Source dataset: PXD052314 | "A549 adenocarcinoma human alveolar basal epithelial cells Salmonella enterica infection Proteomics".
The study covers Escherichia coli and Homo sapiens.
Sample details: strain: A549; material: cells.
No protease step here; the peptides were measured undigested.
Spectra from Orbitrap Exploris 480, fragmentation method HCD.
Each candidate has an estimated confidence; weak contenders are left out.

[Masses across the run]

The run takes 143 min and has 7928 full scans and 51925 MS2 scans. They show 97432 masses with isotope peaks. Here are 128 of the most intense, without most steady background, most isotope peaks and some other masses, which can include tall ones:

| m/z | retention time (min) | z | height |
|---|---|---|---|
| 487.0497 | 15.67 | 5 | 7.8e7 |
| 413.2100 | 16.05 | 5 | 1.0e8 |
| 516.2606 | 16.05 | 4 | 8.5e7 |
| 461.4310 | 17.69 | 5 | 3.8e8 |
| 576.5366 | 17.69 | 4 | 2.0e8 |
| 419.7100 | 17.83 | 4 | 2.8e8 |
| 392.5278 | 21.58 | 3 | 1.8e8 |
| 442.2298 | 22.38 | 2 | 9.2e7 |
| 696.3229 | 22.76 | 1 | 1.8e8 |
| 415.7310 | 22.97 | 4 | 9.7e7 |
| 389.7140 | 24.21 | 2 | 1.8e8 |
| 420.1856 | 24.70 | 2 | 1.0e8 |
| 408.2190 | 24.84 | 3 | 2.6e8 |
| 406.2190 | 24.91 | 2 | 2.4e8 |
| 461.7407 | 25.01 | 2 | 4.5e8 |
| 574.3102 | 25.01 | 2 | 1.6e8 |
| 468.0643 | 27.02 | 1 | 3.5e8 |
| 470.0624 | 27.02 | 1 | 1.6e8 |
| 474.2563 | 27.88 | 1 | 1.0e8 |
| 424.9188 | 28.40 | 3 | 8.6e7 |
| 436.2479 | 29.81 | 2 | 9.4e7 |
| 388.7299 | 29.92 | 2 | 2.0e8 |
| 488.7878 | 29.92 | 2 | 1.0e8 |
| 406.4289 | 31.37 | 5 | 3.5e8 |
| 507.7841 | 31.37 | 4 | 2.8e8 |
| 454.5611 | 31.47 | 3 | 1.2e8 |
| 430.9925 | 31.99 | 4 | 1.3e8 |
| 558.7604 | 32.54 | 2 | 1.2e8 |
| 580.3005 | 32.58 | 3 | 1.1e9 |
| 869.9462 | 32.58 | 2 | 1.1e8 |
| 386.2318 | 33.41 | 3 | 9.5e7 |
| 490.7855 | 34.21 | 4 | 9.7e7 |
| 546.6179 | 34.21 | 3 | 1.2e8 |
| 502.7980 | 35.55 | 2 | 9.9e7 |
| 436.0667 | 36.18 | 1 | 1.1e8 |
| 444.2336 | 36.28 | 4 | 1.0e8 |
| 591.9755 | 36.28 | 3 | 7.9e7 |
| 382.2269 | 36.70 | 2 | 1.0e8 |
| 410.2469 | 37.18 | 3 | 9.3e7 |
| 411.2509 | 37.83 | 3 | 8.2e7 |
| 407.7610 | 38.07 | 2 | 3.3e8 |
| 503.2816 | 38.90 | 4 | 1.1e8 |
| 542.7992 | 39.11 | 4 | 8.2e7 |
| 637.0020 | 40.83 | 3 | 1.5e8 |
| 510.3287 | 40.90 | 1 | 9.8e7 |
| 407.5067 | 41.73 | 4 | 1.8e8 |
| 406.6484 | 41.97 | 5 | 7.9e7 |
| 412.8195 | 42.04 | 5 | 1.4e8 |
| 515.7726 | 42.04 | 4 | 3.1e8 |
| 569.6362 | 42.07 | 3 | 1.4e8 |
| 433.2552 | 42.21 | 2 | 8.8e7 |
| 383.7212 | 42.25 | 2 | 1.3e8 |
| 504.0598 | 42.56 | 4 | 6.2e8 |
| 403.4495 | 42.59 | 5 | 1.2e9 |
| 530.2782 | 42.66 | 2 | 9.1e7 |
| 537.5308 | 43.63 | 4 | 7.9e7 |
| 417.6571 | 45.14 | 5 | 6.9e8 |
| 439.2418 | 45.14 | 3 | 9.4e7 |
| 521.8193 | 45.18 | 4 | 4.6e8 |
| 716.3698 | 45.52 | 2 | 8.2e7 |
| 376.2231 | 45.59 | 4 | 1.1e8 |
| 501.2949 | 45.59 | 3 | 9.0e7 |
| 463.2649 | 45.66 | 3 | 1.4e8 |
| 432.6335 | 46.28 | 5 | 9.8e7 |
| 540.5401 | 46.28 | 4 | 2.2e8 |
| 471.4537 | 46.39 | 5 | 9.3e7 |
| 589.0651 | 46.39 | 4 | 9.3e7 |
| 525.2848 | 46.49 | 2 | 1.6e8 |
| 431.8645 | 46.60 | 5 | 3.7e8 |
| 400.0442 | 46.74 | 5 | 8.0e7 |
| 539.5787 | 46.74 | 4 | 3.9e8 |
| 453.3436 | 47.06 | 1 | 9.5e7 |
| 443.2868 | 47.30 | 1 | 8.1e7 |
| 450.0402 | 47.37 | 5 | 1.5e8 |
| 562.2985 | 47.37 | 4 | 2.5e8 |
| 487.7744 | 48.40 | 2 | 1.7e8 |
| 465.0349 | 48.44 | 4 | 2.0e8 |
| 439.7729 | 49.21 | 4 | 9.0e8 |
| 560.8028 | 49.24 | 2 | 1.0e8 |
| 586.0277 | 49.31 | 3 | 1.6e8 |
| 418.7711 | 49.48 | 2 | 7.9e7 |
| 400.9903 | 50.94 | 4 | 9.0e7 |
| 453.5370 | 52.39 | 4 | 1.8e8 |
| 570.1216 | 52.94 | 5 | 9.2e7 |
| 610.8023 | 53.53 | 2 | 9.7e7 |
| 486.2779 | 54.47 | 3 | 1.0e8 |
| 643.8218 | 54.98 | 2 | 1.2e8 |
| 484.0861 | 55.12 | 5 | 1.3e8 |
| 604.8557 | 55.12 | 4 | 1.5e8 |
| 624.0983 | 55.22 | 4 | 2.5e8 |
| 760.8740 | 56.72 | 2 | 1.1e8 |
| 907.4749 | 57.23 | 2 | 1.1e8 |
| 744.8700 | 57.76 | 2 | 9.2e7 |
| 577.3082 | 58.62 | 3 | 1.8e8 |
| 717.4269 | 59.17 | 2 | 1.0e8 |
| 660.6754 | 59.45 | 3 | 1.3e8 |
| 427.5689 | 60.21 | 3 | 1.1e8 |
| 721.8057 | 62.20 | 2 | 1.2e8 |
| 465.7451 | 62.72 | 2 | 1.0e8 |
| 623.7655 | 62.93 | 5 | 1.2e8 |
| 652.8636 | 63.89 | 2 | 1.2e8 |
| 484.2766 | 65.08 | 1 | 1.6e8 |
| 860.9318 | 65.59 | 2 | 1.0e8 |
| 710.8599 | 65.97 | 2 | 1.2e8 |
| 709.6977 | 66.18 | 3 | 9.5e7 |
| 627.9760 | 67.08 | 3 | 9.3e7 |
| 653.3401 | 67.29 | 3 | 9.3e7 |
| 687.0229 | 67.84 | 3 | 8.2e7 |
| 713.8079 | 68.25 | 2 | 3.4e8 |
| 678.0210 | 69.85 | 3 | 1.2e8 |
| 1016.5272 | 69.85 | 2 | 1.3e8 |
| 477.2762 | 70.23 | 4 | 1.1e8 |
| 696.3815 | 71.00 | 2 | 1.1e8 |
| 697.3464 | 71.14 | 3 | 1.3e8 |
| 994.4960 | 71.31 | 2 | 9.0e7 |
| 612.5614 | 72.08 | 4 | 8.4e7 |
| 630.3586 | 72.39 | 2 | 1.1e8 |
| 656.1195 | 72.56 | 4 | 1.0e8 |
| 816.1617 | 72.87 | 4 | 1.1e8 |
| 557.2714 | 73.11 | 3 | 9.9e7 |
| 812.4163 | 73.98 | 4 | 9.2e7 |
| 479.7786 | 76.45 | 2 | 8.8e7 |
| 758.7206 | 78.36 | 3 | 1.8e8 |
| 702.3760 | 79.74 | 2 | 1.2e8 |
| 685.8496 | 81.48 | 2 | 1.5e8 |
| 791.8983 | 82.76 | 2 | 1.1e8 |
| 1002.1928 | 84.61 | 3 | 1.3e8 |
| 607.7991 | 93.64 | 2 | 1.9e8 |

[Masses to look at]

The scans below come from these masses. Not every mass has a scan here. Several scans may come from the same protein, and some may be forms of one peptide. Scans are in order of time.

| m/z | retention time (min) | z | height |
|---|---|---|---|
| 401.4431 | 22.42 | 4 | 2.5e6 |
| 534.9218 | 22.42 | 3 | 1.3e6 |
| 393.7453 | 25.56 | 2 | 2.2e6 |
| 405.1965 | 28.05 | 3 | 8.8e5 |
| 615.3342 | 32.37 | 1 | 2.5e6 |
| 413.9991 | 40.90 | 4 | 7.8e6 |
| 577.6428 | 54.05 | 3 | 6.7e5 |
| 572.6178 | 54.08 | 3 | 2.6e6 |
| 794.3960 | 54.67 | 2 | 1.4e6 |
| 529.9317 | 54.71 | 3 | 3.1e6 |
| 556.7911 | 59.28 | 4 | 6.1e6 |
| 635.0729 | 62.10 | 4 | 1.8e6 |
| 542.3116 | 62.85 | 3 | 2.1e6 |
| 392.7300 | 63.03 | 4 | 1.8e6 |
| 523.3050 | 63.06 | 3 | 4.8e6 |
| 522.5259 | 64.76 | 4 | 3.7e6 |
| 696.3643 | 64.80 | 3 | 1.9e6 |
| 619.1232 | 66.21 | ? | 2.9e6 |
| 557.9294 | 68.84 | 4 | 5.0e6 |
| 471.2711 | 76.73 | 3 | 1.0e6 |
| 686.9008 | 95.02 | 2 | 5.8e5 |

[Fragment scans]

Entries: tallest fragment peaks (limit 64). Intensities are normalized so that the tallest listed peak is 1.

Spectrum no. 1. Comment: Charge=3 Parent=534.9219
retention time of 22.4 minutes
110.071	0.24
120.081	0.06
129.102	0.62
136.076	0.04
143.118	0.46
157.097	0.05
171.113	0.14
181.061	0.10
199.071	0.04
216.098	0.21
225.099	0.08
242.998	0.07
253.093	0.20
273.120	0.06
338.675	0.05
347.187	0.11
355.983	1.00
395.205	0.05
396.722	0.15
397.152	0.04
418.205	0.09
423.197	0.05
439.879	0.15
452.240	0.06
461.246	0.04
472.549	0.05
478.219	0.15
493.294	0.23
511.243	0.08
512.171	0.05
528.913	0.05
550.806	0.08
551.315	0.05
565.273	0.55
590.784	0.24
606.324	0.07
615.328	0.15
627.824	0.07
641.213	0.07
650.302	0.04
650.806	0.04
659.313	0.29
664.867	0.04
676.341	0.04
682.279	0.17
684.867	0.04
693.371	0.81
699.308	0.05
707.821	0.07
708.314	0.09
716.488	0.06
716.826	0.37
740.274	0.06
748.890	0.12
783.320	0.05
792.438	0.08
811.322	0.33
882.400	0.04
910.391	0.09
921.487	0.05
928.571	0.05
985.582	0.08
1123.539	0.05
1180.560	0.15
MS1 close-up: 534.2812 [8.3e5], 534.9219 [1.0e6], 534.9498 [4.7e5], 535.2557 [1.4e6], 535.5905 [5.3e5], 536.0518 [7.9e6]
Peaks accounted for: 693.371 (y5+), 565.273 (y4+), 143.118 (a2+), 716.826 (y12++), 811.322 (b8+), 659.313 (y11++), 590.784 (y10++), 110.071 (Imm-H), 253.093 (int DH), 682.279 (b7+), 396.722 (y6++), 1180.560 (y10+), 478.219 (y12+++), 439.879 (y11+++), 171.113 (b2+), 347.187 (y5++), 708.314 (y12-NH3++), 418.205 (y3+), 910.391 (b9+), 511.243 (y13+++), 225.099 (int DH-CO), 792.438 (y6+), 707.821 (y12-H2O++), 120.081 (Imm-F), 452.240 (y7-H2O++), 1123.539 (y9+), 395.205 (a4+), 921.487 (y7+), 423.197 (b4+), 338.675 (y5-NH3++), 528.913 (parent-H2O+++), 650.806 (y11-NH3++), 882.400 (a9+), 650.302 (y11-H2O++), 676.341 (y5-NH3+), 461.246 (y7++)
Matches:
  AVDHGSDEVKFRQD 99%
Source protein: T-complex protein 1 subunit beta (CCT2, P78371)

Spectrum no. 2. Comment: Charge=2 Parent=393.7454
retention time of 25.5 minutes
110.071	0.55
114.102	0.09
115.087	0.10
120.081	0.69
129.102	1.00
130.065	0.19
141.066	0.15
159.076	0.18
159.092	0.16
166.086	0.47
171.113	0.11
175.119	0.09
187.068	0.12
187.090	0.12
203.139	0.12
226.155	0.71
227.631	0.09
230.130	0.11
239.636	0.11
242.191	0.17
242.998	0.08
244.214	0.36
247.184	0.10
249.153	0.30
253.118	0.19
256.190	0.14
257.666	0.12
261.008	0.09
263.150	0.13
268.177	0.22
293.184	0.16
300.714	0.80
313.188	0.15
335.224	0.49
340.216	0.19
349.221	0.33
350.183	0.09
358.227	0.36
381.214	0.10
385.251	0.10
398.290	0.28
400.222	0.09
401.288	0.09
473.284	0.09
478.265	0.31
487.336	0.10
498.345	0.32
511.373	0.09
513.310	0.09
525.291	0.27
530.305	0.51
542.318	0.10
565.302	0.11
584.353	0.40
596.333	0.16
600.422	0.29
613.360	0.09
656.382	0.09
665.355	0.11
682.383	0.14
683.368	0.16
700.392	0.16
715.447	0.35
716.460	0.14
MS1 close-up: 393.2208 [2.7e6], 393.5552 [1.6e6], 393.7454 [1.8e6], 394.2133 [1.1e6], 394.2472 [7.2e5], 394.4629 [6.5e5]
Peaks accounted for: 300.714 (y5++), 584.353 (b5+), 358.227 (y6++), 715.447 (y6+), 349.221 (b6++), 600.422 (y5+), 398.290 (int LRK), 340.216 (b6-H2O++), 159.076 (a2+), 203.139 (y2+), 487.336 (y4+), 511.373 (int LRKL)
Matches:
  ADLRKLA 85%

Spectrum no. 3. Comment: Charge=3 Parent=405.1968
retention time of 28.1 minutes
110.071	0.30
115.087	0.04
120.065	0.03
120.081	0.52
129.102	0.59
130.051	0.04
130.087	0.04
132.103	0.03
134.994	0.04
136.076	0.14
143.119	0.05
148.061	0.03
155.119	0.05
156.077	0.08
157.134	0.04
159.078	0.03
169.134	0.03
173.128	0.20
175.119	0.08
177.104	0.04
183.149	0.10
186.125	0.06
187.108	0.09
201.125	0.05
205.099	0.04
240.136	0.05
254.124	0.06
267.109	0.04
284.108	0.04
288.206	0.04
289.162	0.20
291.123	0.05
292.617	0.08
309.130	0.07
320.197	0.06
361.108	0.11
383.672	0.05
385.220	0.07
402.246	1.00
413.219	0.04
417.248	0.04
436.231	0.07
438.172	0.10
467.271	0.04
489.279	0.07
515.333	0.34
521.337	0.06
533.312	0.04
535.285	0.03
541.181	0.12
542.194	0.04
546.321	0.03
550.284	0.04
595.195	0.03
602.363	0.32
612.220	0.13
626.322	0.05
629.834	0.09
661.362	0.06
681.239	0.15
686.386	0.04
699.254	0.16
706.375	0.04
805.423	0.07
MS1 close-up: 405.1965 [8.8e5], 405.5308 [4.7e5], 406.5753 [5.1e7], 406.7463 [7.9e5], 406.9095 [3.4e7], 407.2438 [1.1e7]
Peaks accounted for: 402.246 (y3+), 515.333 (y4+), 602.363 (y5+), 110.071 (Imm-H), 173.128 (int SI-CO), 699.254 (b7+), 681.239 (b7-H2O+), 612.220 (b6+), 541.181 (b5+), 438.172 (b4+), 385.220 (y3-NH3+), 309.130 (b3+), 201.125 (int SI), 291.123 (b3-H2O+), 288.206 (y2+), 267.109 (int HE), 159.078 (int AS), 132.103 (y1+), 595.195 (b6-NH3+)
Matches:
  GNHECASINRI 99%
Source protein: Serine/threonine-protein phosphatase PP1-alpha catalytic subunit (PPP1CA, P62136) (or a close relative)

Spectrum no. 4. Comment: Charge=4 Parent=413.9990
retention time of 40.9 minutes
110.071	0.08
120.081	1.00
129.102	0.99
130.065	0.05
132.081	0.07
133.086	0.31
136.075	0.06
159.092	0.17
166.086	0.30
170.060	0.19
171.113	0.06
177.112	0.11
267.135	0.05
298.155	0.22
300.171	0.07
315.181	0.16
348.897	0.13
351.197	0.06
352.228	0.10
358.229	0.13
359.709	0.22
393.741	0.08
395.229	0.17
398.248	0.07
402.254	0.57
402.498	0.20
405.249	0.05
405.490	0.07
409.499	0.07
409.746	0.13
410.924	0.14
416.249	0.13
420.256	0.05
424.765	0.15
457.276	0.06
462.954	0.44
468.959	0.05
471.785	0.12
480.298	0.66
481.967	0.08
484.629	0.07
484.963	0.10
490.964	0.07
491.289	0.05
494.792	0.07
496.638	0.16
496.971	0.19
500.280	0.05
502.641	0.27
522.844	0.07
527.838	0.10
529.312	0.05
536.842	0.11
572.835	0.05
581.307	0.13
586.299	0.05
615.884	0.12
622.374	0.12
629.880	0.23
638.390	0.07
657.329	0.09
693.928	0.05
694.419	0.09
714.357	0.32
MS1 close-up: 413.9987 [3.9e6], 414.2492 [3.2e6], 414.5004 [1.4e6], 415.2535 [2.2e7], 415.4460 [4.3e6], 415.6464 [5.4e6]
Peaks accounted for: 120.081 (Imm-F), 480.298 (b7++), 462.954 (b10+++), 166.086 (y1+), 629.880 (b9++), 359.709 (b5++), 496.971 (b11+++ iso1), 159.092 (Imm-W), 395.229 (y3+), 496.638 (b11+++), 315.181 (int WK), 581.307 (y4+), 416.249 (b6++), 358.229 (b8+++), 409.746 (parent-NH3++++), 471.785 (b7-NH3++), 536.842 (b8++), 527.838 (b8-H2O++), 409.499 (parent-H2O++++), 300.171 (int LW), 136.075 (Imm-Y), 351.197 (b5-NH3++), 529.312 (int LWKT), 267.135 (y2+), 693.928 (b10++), 420.256 (b9+++)
Matches:
  KRRYNIKLWKTF 99%
Source protein: Serine/threonine-protein phosphatase PP1-alpha catalytic subunit (PPP1CA, P62136) (or a close relative)

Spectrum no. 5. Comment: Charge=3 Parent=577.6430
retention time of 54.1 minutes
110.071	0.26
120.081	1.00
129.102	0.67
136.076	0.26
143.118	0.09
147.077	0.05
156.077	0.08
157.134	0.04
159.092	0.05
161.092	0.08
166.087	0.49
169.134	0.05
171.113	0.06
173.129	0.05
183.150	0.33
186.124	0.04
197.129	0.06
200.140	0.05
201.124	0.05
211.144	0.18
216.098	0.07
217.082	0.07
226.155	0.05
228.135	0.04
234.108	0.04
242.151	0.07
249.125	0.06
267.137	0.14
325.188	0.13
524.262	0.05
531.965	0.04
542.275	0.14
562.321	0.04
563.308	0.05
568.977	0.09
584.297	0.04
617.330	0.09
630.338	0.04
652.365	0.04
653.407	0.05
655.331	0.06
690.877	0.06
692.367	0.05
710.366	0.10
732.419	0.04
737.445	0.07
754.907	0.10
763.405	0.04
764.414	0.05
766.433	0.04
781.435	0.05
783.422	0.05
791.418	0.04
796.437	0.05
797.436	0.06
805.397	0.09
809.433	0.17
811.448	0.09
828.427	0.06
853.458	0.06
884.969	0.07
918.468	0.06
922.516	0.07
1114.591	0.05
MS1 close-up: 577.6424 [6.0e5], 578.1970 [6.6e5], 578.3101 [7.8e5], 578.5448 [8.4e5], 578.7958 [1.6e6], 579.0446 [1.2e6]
Peaks accounted for: -
Matches: unidentified

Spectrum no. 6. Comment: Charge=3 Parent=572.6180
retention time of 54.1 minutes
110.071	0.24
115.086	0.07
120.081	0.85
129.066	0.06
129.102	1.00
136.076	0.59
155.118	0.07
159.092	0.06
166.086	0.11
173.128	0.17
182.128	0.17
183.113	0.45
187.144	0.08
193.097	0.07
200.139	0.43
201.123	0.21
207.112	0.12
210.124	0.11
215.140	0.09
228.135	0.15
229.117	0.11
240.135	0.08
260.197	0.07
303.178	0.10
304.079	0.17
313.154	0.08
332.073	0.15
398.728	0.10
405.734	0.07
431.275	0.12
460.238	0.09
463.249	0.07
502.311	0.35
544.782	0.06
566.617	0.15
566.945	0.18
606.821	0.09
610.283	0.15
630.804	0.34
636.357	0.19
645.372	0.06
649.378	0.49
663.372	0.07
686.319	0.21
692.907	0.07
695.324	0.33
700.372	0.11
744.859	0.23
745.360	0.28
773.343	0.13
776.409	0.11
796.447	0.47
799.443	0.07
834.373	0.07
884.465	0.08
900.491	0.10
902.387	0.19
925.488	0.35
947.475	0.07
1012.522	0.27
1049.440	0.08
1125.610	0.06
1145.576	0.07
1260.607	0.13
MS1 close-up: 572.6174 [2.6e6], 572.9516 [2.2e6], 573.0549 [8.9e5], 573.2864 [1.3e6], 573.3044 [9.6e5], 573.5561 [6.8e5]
Peaks accounted for: 120.081 (Imm-F), 136.076 (Imm-Y), 649.378 (y5+), 796.447 (y6+), 200.139 (a2+), 502.311 (y4+), 925.488 (y7+), 630.804 (y10++), 695.324 (y11++), 745.360 (y12++ iso1), 744.859 (y12++), 686.319 (y11-H2O++), 201.123 (int VE-CO), 902.387 (b8-H2O+), 566.945 (parent-NH3+++), 610.283 (b6-H2O+), 228.135 (b2+), 566.617 (parent-H2O+++), 773.343 (b7-H2O+), 1260.607 (y10+), 431.275 (y3+), 210.124 (b2-H2O+), 229.117 (int VE), 398.728 (y6++), 303.178 (y2+), 1145.576 (y9+), 463.249 (y7++), 129.066 (y1-H2O+), 544.782 (y8++)
Matches:
  QVVEDGYEFFAKRQ 99%
Source protein: Serine/threonine-protein phosphatase PP1-alpha catalytic subunit (PPP1CA, P62136) (or a close relative)

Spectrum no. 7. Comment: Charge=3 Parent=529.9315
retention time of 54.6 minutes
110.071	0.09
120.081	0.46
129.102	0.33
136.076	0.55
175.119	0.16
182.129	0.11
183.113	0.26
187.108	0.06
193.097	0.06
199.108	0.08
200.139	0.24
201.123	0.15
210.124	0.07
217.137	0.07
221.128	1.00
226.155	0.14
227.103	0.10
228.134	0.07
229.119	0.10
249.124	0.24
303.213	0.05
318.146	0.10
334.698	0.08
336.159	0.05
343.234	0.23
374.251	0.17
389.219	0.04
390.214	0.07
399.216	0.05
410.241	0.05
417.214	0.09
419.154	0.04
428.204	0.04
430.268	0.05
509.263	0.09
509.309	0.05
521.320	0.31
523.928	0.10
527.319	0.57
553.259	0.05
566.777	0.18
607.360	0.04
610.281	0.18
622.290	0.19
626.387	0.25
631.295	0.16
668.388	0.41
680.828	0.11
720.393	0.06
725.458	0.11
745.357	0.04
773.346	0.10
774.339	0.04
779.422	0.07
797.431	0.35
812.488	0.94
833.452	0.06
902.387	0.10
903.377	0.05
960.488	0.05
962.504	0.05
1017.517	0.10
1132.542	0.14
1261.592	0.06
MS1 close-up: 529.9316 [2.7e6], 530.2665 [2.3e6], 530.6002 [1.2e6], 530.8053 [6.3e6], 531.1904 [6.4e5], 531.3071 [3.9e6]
Compared with scan 6, this peptide measures about 128.06 Da lighter. The peaks in common include that scan's b2+. Shifted by that mass: scan 6's y2+ to 175.119 (y1+ here), y3+ to 303.213 (y2+ here), y4+ to 374.251 (y3+ here), y5+ to 521.320 (y4+ here), y6+ to 668.388 (y5+ here).
Peaks accounted for: 136.076 (Imm-Y), 120.081 (Imm-F), 668.388 (y5+), 797.431 (y6+), 521.320 (y4+), 200.139 (a2+), 622.290 (y10-H2O++), 610.281 (b6-H2O+), 566.777 (y9++), 374.251 (y3+), 631.295 (y10++), 175.119 (y1+), 201.123 (int VE-CO), 1132.542 (y9+), 680.828 (y11++), 902.387 (b8-H2O+), 773.346 (b7-H2O+), 1017.517 (y8+), 523.928 (parent-H2O+++), 229.119 (int VE), 509.263 (y8++), 334.698 (y5++), 210.124 (b2-H2O+), 228.134 (b2+), 779.422 (y6-H2O+), 390.214 (y6-H2O++), 1261.592 (y10+), 553.259 (b5-H2O+), 303.213 (y2+), 960.488 (y7+), 399.216 (y6++), 903.377 (b8-NH3+), 774.339 (b7-NH3+)
Matches:
  QVVEDGYEFFAKR 99%
Source protein: Serine/threonine-protein phosphatase PP1-alpha catalytic subunit (PPP1CA, P62136) (or a close relative)
Apparently also in the isolation window: TFSVVPSPKV, 2+, precursor 530.81. Ions: 249.124 (b2+), 343.234 (y3+), 430.268 (y4+), 527.319 (y5+), 626.387 (y6+), 725.458 (y7+), 812.488 (y8+)

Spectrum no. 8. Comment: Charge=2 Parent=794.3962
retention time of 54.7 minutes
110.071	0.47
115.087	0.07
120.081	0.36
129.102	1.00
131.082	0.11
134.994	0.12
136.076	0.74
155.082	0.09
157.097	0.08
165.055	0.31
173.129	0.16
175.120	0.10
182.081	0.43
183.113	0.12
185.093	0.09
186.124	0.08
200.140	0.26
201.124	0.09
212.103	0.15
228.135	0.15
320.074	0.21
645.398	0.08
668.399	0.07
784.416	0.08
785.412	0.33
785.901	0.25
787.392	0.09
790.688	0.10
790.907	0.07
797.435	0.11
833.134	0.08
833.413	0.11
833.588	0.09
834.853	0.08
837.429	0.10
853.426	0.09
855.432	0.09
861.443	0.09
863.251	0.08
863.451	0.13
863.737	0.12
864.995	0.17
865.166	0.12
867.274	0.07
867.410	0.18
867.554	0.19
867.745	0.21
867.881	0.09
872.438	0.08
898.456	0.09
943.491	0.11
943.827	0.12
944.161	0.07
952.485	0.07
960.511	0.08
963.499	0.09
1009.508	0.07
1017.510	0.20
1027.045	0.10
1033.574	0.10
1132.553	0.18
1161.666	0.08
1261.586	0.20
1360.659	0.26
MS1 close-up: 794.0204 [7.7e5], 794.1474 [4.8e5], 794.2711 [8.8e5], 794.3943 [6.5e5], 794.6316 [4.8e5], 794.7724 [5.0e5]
Same neutral mass as scan 7, at another charge and at about the same time. Recurring here: that scan's b2+, y1+, y5+, y6+, y8+, y9+ and y10+.
Peaks accounted for: 136.076 (Imm-Y), 120.081 (Imm-F), 200.140 (a2+), 1360.659 (y11+), 1017.510 (y8+), 1261.586 (y10+), 1132.553 (y9+), 228.135 (b2+), 797.435 (y6+), 175.120 (y1+), 960.511 (y7+), 668.399 (y5+)
Matches:
  QVVEDGYEFFAKR 99%
Source protein: Serine/threonine-protein phosphatase PP1-alpha catalytic subunit (PPP1CA, P62136) (or a close relative)

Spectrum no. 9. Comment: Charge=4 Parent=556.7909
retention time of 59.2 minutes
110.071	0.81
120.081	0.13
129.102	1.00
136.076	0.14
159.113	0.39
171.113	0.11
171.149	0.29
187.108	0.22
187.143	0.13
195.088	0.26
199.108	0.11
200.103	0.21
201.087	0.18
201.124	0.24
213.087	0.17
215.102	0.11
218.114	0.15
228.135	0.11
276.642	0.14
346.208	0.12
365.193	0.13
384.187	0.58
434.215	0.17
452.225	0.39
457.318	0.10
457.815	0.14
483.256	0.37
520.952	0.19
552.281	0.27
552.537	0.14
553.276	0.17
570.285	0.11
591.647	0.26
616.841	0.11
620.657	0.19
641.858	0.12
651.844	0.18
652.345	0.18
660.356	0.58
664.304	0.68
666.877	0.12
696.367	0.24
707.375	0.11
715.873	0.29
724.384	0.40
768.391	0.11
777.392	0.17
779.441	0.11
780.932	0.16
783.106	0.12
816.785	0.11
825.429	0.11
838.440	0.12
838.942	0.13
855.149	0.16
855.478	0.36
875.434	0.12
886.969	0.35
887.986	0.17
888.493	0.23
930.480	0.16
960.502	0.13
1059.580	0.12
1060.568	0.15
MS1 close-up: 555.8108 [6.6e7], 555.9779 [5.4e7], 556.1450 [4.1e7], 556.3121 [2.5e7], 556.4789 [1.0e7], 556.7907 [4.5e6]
Peaks accounted for: 110.071 (Imm-H), 664.304 (b7+), 660.356 (y10++), 724.384 (y11++), 452.225 (b5+), 483.256 (y11+++), 886.969 (y14++), 715.873 (y11-NH3++), 195.088 (b2+), 591.647 (y14+++), 201.124 (int LS), 696.367 (y18+++), 620.657 (y15+++), 520.952 (y12+++), 652.345 (y10-NH3++ iso1), 651.844 (y10-NH3++), 434.215 (b5-H2O+), 777.392 (b8+), 213.087 (int PD), 780.932 (y12++), 930.480 (y15++), 552.537 (parent-NH3++++), 838.942 (y13++ iso1), 365.193 (b4+), 838.440 (y13++), 171.113 (int GL), 616.841 (y9++), 228.135 (int GGL)
Matches:
  HGGLSPDLQSMEQIRRIMR 99%
Source protein: Serine/threonine-protein phosphatase PP1-alpha catalytic subunit (PPP1CA, P62136) (or a close relative)

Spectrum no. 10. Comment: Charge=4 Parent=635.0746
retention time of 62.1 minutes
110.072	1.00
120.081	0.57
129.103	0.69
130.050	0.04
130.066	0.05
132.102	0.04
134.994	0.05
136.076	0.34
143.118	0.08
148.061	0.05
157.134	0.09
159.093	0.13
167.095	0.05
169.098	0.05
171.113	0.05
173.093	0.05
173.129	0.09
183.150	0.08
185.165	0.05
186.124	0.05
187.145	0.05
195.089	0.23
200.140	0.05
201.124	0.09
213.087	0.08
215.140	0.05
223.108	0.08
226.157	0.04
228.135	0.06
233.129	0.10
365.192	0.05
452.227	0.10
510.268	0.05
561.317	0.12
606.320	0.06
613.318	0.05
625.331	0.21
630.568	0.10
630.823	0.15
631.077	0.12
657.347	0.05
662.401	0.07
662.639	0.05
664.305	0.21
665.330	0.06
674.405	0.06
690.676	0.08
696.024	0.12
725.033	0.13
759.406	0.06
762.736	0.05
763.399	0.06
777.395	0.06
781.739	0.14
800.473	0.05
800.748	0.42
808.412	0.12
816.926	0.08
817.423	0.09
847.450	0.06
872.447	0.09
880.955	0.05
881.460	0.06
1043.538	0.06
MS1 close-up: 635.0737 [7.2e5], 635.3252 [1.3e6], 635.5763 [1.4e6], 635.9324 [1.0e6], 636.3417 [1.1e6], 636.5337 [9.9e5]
Relative to scan 9, the neutral mass is about 313.13 Da heavier. The peaks in common include that scan's b2+, b4+, b5+, b7+ and b8+. Moved by the same mass, divided by the ion's charge: scan 9's y10++ to 816.926 (y13++ here), y11++ to 880.955 (y14++ here), y12+++ to 625.331 (y15+++ here), y14++ to 1043.538 (y17++ here), y14+++ to 696.024 (y17+++ here).
Peaks accounted for: 110.072 (Imm-H), 800.748 (y21+++), 195.089 (b2+), 664.305 (b7+), 625.331 (y15+++), 630.823 (parent-NH3++++), 781.739 (y20+++), 725.033 (y18+++), 696.024 (y17+++), 631.077 (parent-NH3++++ iso1), 808.412 (y13-NH3++), 630.568 (parent-H2O++++), 452.227 (b5+), 173.129 (int LS-CO), 817.423 (y13++ iso1), 201.124 (int LS), 872.447 (y14-NH3++), 816.926 (y13++), 143.118 (int GL-CO), 213.087 (int PD), 1043.538 (y17++), 881.460 (y14++ iso1), 228.135 (int GGL), 777.395 (b8+), 762.736 (y19+++), 365.192 (b4+), 171.113 (int GL), 880.955 (y14++), 167.095 (a2+)
Matches:
  HGGLSPDLQSMEQIRRIMRPTD 90%
Source protein: Serine/threonine-protein phosphatase PP1-alpha catalytic subunit (PPP1CA, P62136) (or a close relative)

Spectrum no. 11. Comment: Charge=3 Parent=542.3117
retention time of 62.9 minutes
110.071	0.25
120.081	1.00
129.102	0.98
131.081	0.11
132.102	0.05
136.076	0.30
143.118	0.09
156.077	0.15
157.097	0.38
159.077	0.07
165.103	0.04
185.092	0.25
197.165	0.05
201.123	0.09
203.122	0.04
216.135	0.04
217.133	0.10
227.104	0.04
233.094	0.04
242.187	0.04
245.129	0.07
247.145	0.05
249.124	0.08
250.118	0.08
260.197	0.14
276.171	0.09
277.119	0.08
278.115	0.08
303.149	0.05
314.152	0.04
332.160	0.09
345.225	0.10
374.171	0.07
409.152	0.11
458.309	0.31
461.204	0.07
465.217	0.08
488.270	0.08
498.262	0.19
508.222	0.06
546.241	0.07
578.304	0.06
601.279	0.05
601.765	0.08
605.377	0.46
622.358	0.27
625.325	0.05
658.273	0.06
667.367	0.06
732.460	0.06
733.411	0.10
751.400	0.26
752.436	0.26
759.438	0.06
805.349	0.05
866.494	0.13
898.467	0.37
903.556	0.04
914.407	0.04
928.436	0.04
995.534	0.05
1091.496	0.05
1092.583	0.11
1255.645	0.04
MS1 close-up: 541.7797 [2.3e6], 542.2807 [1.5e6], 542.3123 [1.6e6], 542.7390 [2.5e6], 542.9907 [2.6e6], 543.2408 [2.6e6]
Peaks accounted for: 120.081 (Imm-F), 605.377 (y5+), 458.309 (y4+), 136.076 (Imm-Y), 752.436 (y6+), 498.262 (y8++), 866.494 (y7+), 1092.583 (y9+), 345.225 (y3+), 759.438 (b6+), 995.534 (y8+), 242.187 (b2+), 1255.645 (y10+)
Matches:
  KIKYPENFFLLRG 99%
Source protein: Serine/threonine-protein phosphatase PP1-alpha catalytic subunit (PPP1CA, P62136) (or a close relative)
Apparently also in the isolation window: SPFEGGTFKL, 2+, precursor 541.78. Ions: 132.102 (y1+), 185.092 (b2+), 260.197 (y2+), 332.160 (b3+), 461.204 (b4+), 622.358 (y6+), 751.400 (y7+), 898.467 (y8+)

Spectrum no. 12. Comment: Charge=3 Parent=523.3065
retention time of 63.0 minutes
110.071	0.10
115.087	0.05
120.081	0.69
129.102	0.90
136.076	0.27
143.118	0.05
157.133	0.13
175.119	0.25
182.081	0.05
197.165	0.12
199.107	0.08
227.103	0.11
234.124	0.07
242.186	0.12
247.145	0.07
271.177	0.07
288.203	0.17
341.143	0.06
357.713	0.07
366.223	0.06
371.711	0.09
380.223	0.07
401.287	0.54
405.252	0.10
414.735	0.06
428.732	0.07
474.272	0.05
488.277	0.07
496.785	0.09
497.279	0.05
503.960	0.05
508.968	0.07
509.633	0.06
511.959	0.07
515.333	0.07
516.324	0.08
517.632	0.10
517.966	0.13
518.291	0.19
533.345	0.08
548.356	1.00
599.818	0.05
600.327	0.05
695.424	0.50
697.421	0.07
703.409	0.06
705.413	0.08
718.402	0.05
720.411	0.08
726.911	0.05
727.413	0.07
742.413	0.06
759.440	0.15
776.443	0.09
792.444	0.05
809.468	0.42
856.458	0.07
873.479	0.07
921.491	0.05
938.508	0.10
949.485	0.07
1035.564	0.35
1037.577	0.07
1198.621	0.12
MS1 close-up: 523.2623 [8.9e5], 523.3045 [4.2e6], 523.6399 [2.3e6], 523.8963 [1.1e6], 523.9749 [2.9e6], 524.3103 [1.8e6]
Compared with scan 11, this peptide measures about 57.02 Da lighter. The peaks in common include that scan's b2+ and b6+. Shifted by that mass: that scan's y3+ to 288.203 (y2+ here), y4+ to 401.287 (y3+ here), y5+ to 548.356 (y4+ here), y6+ to 695.424 (y5+ here), y7+ to 809.468 (y6+ here).
Peaks accounted for: 548.356 (y4+), 120.081 (Imm-F), 401.287 (y3+), 695.424 (y5+), 809.468 (y6+), 1035.564 (y8+), 136.076 (Imm-Y), 175.119 (y1+), 288.203 (y2+), 759.440 (b6+), 517.966 (parent-NH3+++ iso1), 242.186 (b2+), 1198.621 (y9+), 227.103 (int PE), 405.252 (int IKY), 517.632 (parent-NH3+++), 938.508 (y7+), 371.711 (b6-NH3++), 533.345 (b4+), 720.411 (y11++), 199.107 (int PE-CO), 873.479 (b7+), 515.333 (b4-H2O+), 856.458 (b7-NH3+), 380.223 (b6++), 428.732 (b7-NH3++), 271.177 (y2-NH3+), 341.143 (int PEN), 742.413 (b6-NH3+), 921.491 (y7-NH3+), 792.444 (y6-NH3+), 599.818 (y9++)
Matches:
  KIKYPENFFLLR 99%
Source protein: Serine/threonine-protein phosphatase PP1-alpha catalytic subunit (PPP1CA, P62136) (or a close relative)

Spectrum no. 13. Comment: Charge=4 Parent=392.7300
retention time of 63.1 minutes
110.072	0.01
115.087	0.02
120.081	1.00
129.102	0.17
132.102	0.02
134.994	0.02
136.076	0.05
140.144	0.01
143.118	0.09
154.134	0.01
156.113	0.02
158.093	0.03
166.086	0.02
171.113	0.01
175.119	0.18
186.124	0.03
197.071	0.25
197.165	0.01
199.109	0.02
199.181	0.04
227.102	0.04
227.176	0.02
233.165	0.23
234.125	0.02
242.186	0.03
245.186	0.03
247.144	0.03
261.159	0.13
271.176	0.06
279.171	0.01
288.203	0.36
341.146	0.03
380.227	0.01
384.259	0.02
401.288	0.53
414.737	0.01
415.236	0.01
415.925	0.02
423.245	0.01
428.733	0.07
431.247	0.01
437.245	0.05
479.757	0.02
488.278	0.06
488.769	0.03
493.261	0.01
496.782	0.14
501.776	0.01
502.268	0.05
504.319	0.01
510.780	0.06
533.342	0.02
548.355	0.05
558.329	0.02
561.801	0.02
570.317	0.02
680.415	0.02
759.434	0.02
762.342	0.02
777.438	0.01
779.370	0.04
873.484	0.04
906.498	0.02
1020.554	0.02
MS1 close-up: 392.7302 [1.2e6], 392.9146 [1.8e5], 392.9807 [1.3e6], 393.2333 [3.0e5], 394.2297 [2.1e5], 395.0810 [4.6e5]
Same neutral mass as scan 12, at another charge and at about the same time. Recurring here: scan 12's b4+, b6+, b6++, b7+, y1+, y2+, y3+ and y4+.
Peaks accounted for: 120.081 (Imm-F), 401.288 (y3+), 288.203 (y2+), 233.165 (int FL-CO), 175.119 (y1+), 261.159 (int FL), 428.733 (b7-NH3++), 510.780 (b8++), 271.176 (y2-NH3+), 502.268 (b8-NH3++), 437.245 (b7++), 548.355 (y4+), 136.076 (Imm-Y), 873.484 (b7+), 227.102 (int PE), 199.181 (int LL-CO), 341.146 (int PEN), 242.186 (b2+), 158.093 (y1-NH3+), 1020.554 (b8+), 199.109 (int PE-CO), 227.176 (int LL), 533.342 (b4+), 759.434 (b6+), 384.259 (y3-NH3+), 501.776 (b8-H2O++), 380.227 (b6++)
Matches:
  KIKYPENFFLLR 99%
Source protein: Serine/threonine-protein phosphatase PP1-alpha catalytic subunit (PPP1CA, P62136) (or a close relative)

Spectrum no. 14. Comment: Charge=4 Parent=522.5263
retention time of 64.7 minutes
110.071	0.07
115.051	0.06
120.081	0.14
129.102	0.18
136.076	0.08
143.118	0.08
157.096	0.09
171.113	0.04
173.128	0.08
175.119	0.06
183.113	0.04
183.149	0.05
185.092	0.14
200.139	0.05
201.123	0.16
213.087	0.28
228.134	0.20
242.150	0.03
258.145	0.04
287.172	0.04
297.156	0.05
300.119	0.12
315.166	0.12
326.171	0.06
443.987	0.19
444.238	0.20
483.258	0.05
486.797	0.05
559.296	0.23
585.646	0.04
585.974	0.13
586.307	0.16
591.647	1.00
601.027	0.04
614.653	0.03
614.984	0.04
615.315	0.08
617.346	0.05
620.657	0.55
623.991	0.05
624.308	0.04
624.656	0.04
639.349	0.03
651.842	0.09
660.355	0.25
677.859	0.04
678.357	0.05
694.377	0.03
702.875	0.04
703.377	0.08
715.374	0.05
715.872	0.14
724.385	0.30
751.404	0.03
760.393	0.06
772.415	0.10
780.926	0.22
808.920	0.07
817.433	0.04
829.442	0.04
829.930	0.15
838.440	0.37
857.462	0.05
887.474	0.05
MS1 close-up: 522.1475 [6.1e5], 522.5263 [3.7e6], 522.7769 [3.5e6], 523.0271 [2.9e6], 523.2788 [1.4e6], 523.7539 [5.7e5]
Against scan 9, the neutral mass is about 137.06 Da lighter. Shared peaks include scan 9's y10++, y11++, y11+++, y12++, y13++, y14+++ and y15+++. Shifted by that mass: scan 9's b4+ to 228.134 (b3+ here), b5+ to 315.166 (b4+ here).
Peaks accounted for: 591.647 (y14+++), 620.657 (y15+++), 838.440 (y13++), 724.385 (y11++), 213.087 (int PD), 660.355 (y10++), 559.296 (y13+++), 780.926 (y12++), 228.134 (b3+), 201.123 (int LS), 829.930 (y13-NH3++), 185.092 (int SP), 715.872 (y11-NH3++), 300.119 (int SPD), 315.166 (b4+), 772.415 (y12-NH3++), 157.096 (int SP-CO), 651.842 (y10-NH3++), 173.128 (int LS-CO), 143.118 (int GL-CO), 175.119 (y1+), 326.171 (int PDL), 115.051 (b2+), 483.258 (y11+++), 297.156 (b4-H2O+), 715.374 (y11-H2O++), 486.797 (y7++), 200.139 (a3+), 183.113 (int LS-H2O), 171.113 (int GL), 258.145 (int GLS), 829.442 (y13-H2O++), 287.172 (a4+), 242.150 (int LQ)
Matches:
  GGLSPDLQSMEQIRRIMR 99%
Source protein: Serine/threonine-protein phosphatase PP1-alpha catalytic subunit (PPP1CA, P62136) (or a close relative)

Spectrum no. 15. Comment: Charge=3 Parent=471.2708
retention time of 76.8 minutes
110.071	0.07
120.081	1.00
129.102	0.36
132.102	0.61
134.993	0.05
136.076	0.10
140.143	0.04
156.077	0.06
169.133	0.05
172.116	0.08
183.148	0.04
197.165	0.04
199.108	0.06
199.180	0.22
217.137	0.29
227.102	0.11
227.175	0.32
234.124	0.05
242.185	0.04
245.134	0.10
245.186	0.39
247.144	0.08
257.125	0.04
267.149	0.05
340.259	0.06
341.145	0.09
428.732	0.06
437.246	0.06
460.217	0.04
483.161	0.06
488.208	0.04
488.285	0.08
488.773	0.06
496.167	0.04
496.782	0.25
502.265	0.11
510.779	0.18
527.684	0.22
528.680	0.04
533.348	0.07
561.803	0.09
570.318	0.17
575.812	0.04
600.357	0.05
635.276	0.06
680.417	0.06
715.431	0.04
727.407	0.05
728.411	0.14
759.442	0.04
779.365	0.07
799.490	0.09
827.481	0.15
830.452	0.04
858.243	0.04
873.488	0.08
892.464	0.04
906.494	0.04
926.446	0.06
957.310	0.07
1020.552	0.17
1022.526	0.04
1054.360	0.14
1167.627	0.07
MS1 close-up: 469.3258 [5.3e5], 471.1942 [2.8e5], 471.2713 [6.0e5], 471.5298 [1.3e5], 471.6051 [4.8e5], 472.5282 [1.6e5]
Compared with scan 13, the neutral mass is about 156.10 Da lighter. The peaks in common include that scan's b2+, b4+, b6+, b7+, b7++, b8+ and b8++. Moved by the same mass: that scan's y2+ to 132.102 (y1+ here), y3+ to 245.186 (y2+ here).
Peaks accounted for: 120.081 (Imm-F), 132.102 (y1+), 245.186 (y2+), 227.175 (y2-H2O+), 510.779 (b8++), 1020.552 (b8+), 502.265 (b8-NH3++), 227.102 (int PE), 136.076 (Imm-Y), 341.145 (int PEN), 873.488 (b7+), 533.348 (b4+), 1167.627 (b9+), 428.732 (b7-NH3++), 437.246 (b7++), 199.108 (int PE-CO), 242.185 (b2+), 759.442 (b6+)
Matches:
  KIKYPENFFLL 99%
Source protein: Serine/threonine-protein phosphatase PP1-alpha catalytic subunit (PPP1CA, P62136) (or a close relative)

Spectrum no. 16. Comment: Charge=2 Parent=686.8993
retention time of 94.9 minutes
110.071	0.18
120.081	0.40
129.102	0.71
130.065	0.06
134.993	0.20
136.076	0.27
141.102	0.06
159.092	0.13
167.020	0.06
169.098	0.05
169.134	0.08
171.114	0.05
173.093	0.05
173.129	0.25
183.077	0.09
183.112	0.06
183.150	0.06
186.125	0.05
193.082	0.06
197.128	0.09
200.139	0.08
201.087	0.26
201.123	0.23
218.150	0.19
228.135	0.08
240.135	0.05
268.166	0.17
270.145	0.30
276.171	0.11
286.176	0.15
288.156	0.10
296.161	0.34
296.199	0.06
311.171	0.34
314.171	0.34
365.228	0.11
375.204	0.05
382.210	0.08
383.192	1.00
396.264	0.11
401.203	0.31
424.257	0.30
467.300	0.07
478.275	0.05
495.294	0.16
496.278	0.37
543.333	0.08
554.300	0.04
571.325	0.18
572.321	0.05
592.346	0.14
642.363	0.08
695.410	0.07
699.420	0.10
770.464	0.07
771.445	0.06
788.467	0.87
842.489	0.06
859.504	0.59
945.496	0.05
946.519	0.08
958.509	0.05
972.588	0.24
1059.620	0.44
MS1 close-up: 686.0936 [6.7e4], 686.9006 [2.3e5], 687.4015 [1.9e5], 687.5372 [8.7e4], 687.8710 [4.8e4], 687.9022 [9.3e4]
Peaks accounted for: 383.192 (b4-H2O+), 788.467 (y7+), 859.504 (y8+), 1059.620 (y10+), 120.081 (Imm-F), 496.278 (b5-H2O+), 311.171 (int PVN), 314.171 (b3+), 296.161 (b3-H2O+), 401.203 (b4+), 270.145 (int SLS-H2O), 424.257 (int PVNI), 201.087 (b2+), 972.588 (y9+), 201.123 (y2-NH3+), 218.150 (y2+), 571.325 (int PVNIF), 268.166 (int APV), 286.176 (a3+), 592.346 (y5+), 276.171 (int FK), 699.420 (int PVNIFK), 288.156 (int SLS), 183.077 (b2-H2O+), 197.128 (int PV), 169.134 (int PV-CO), 228.135 (int NI), 382.210 (int APVN), 200.139 (y2-H2O+), 771.445 (y7-NH3+), 141.102 (int AP-CO), 169.098 (int AP), 375.204 (int NIF), 173.093 (a2+)
Matches:
  (+42.01)-ASLSLAPVNIFKA 90%
Source protein: T-complex protein 1 subunit beta (CCT2, P78371)

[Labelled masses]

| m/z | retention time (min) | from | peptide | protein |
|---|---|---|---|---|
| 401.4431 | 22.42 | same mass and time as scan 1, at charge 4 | AVDHGSDEVKFRQD | CCT2 |
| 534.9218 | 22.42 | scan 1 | AVDHGSDEVKFRQD | CCT2 |
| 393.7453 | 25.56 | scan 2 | ADLRKLA | - |
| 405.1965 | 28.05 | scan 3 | GNHECASINRI | PPP1CA (or a close relative) |
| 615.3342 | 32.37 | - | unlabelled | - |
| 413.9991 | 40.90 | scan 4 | KRRYNIKLWKTF | PPP1CA (or a close relative) |
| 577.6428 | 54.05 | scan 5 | unlabelled | - |
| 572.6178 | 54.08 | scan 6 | QVVEDGYEFFAKRQ | PPP1CA (or a close relative) |
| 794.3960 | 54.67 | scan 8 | QVVEDGYEFFAKR | PPP1CA (or a close relative) |
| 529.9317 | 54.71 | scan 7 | QVVEDGYEFFAKR | PPP1CA (or a close relative) |
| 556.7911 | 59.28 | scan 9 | HGGLSPDLQSMEQIRRIMR | PPP1CA (or a close relative) |
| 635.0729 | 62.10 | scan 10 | HGGLSPDLQSMEQIRRIMRPTD | PPP1CA (or a close relative) |
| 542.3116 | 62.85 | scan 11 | KIKYPENFFLLRG | PPP1CA (or a close relative) |
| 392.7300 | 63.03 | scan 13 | KIKYPENFFLLR | PPP1CA (or a close relative) |
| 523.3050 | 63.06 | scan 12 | KIKYPENFFLLR | PPP1CA (or a close relative) |
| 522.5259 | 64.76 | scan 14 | GGLSPDLQSMEQIRRIMR | PPP1CA (or a close relative) |
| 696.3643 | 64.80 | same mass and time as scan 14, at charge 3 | GGLSPDLQSMEQIRRIMR | PPP1CA (or a close relative) |
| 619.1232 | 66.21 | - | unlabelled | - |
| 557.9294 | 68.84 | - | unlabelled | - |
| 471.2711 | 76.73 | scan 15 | KIKYPENFFLL | PPP1CA (or a close relative) |
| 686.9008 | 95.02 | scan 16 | (+42.01)-ASLSLAPVNIFKA | CCT2 |

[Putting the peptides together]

- Scans 1 and 16: 2 peptides of T-complex protein 1 subunit beta (CCT2, P78371). These scans cover residues 2-14 and 145-158 of its 535 residues.
- Scans 3, 4, 6, 7, 8, 9, 10, 11, 12, 13, 14 and 15: 10 peptides of Serine/threonine-protein phosphatase PP1-alpha catalytic subunit (PPP1CA, P62136). These scans cover residues 111-133, 141-152, 173-194 and 249-262 of its 330 residues. Each could also come from a close relative.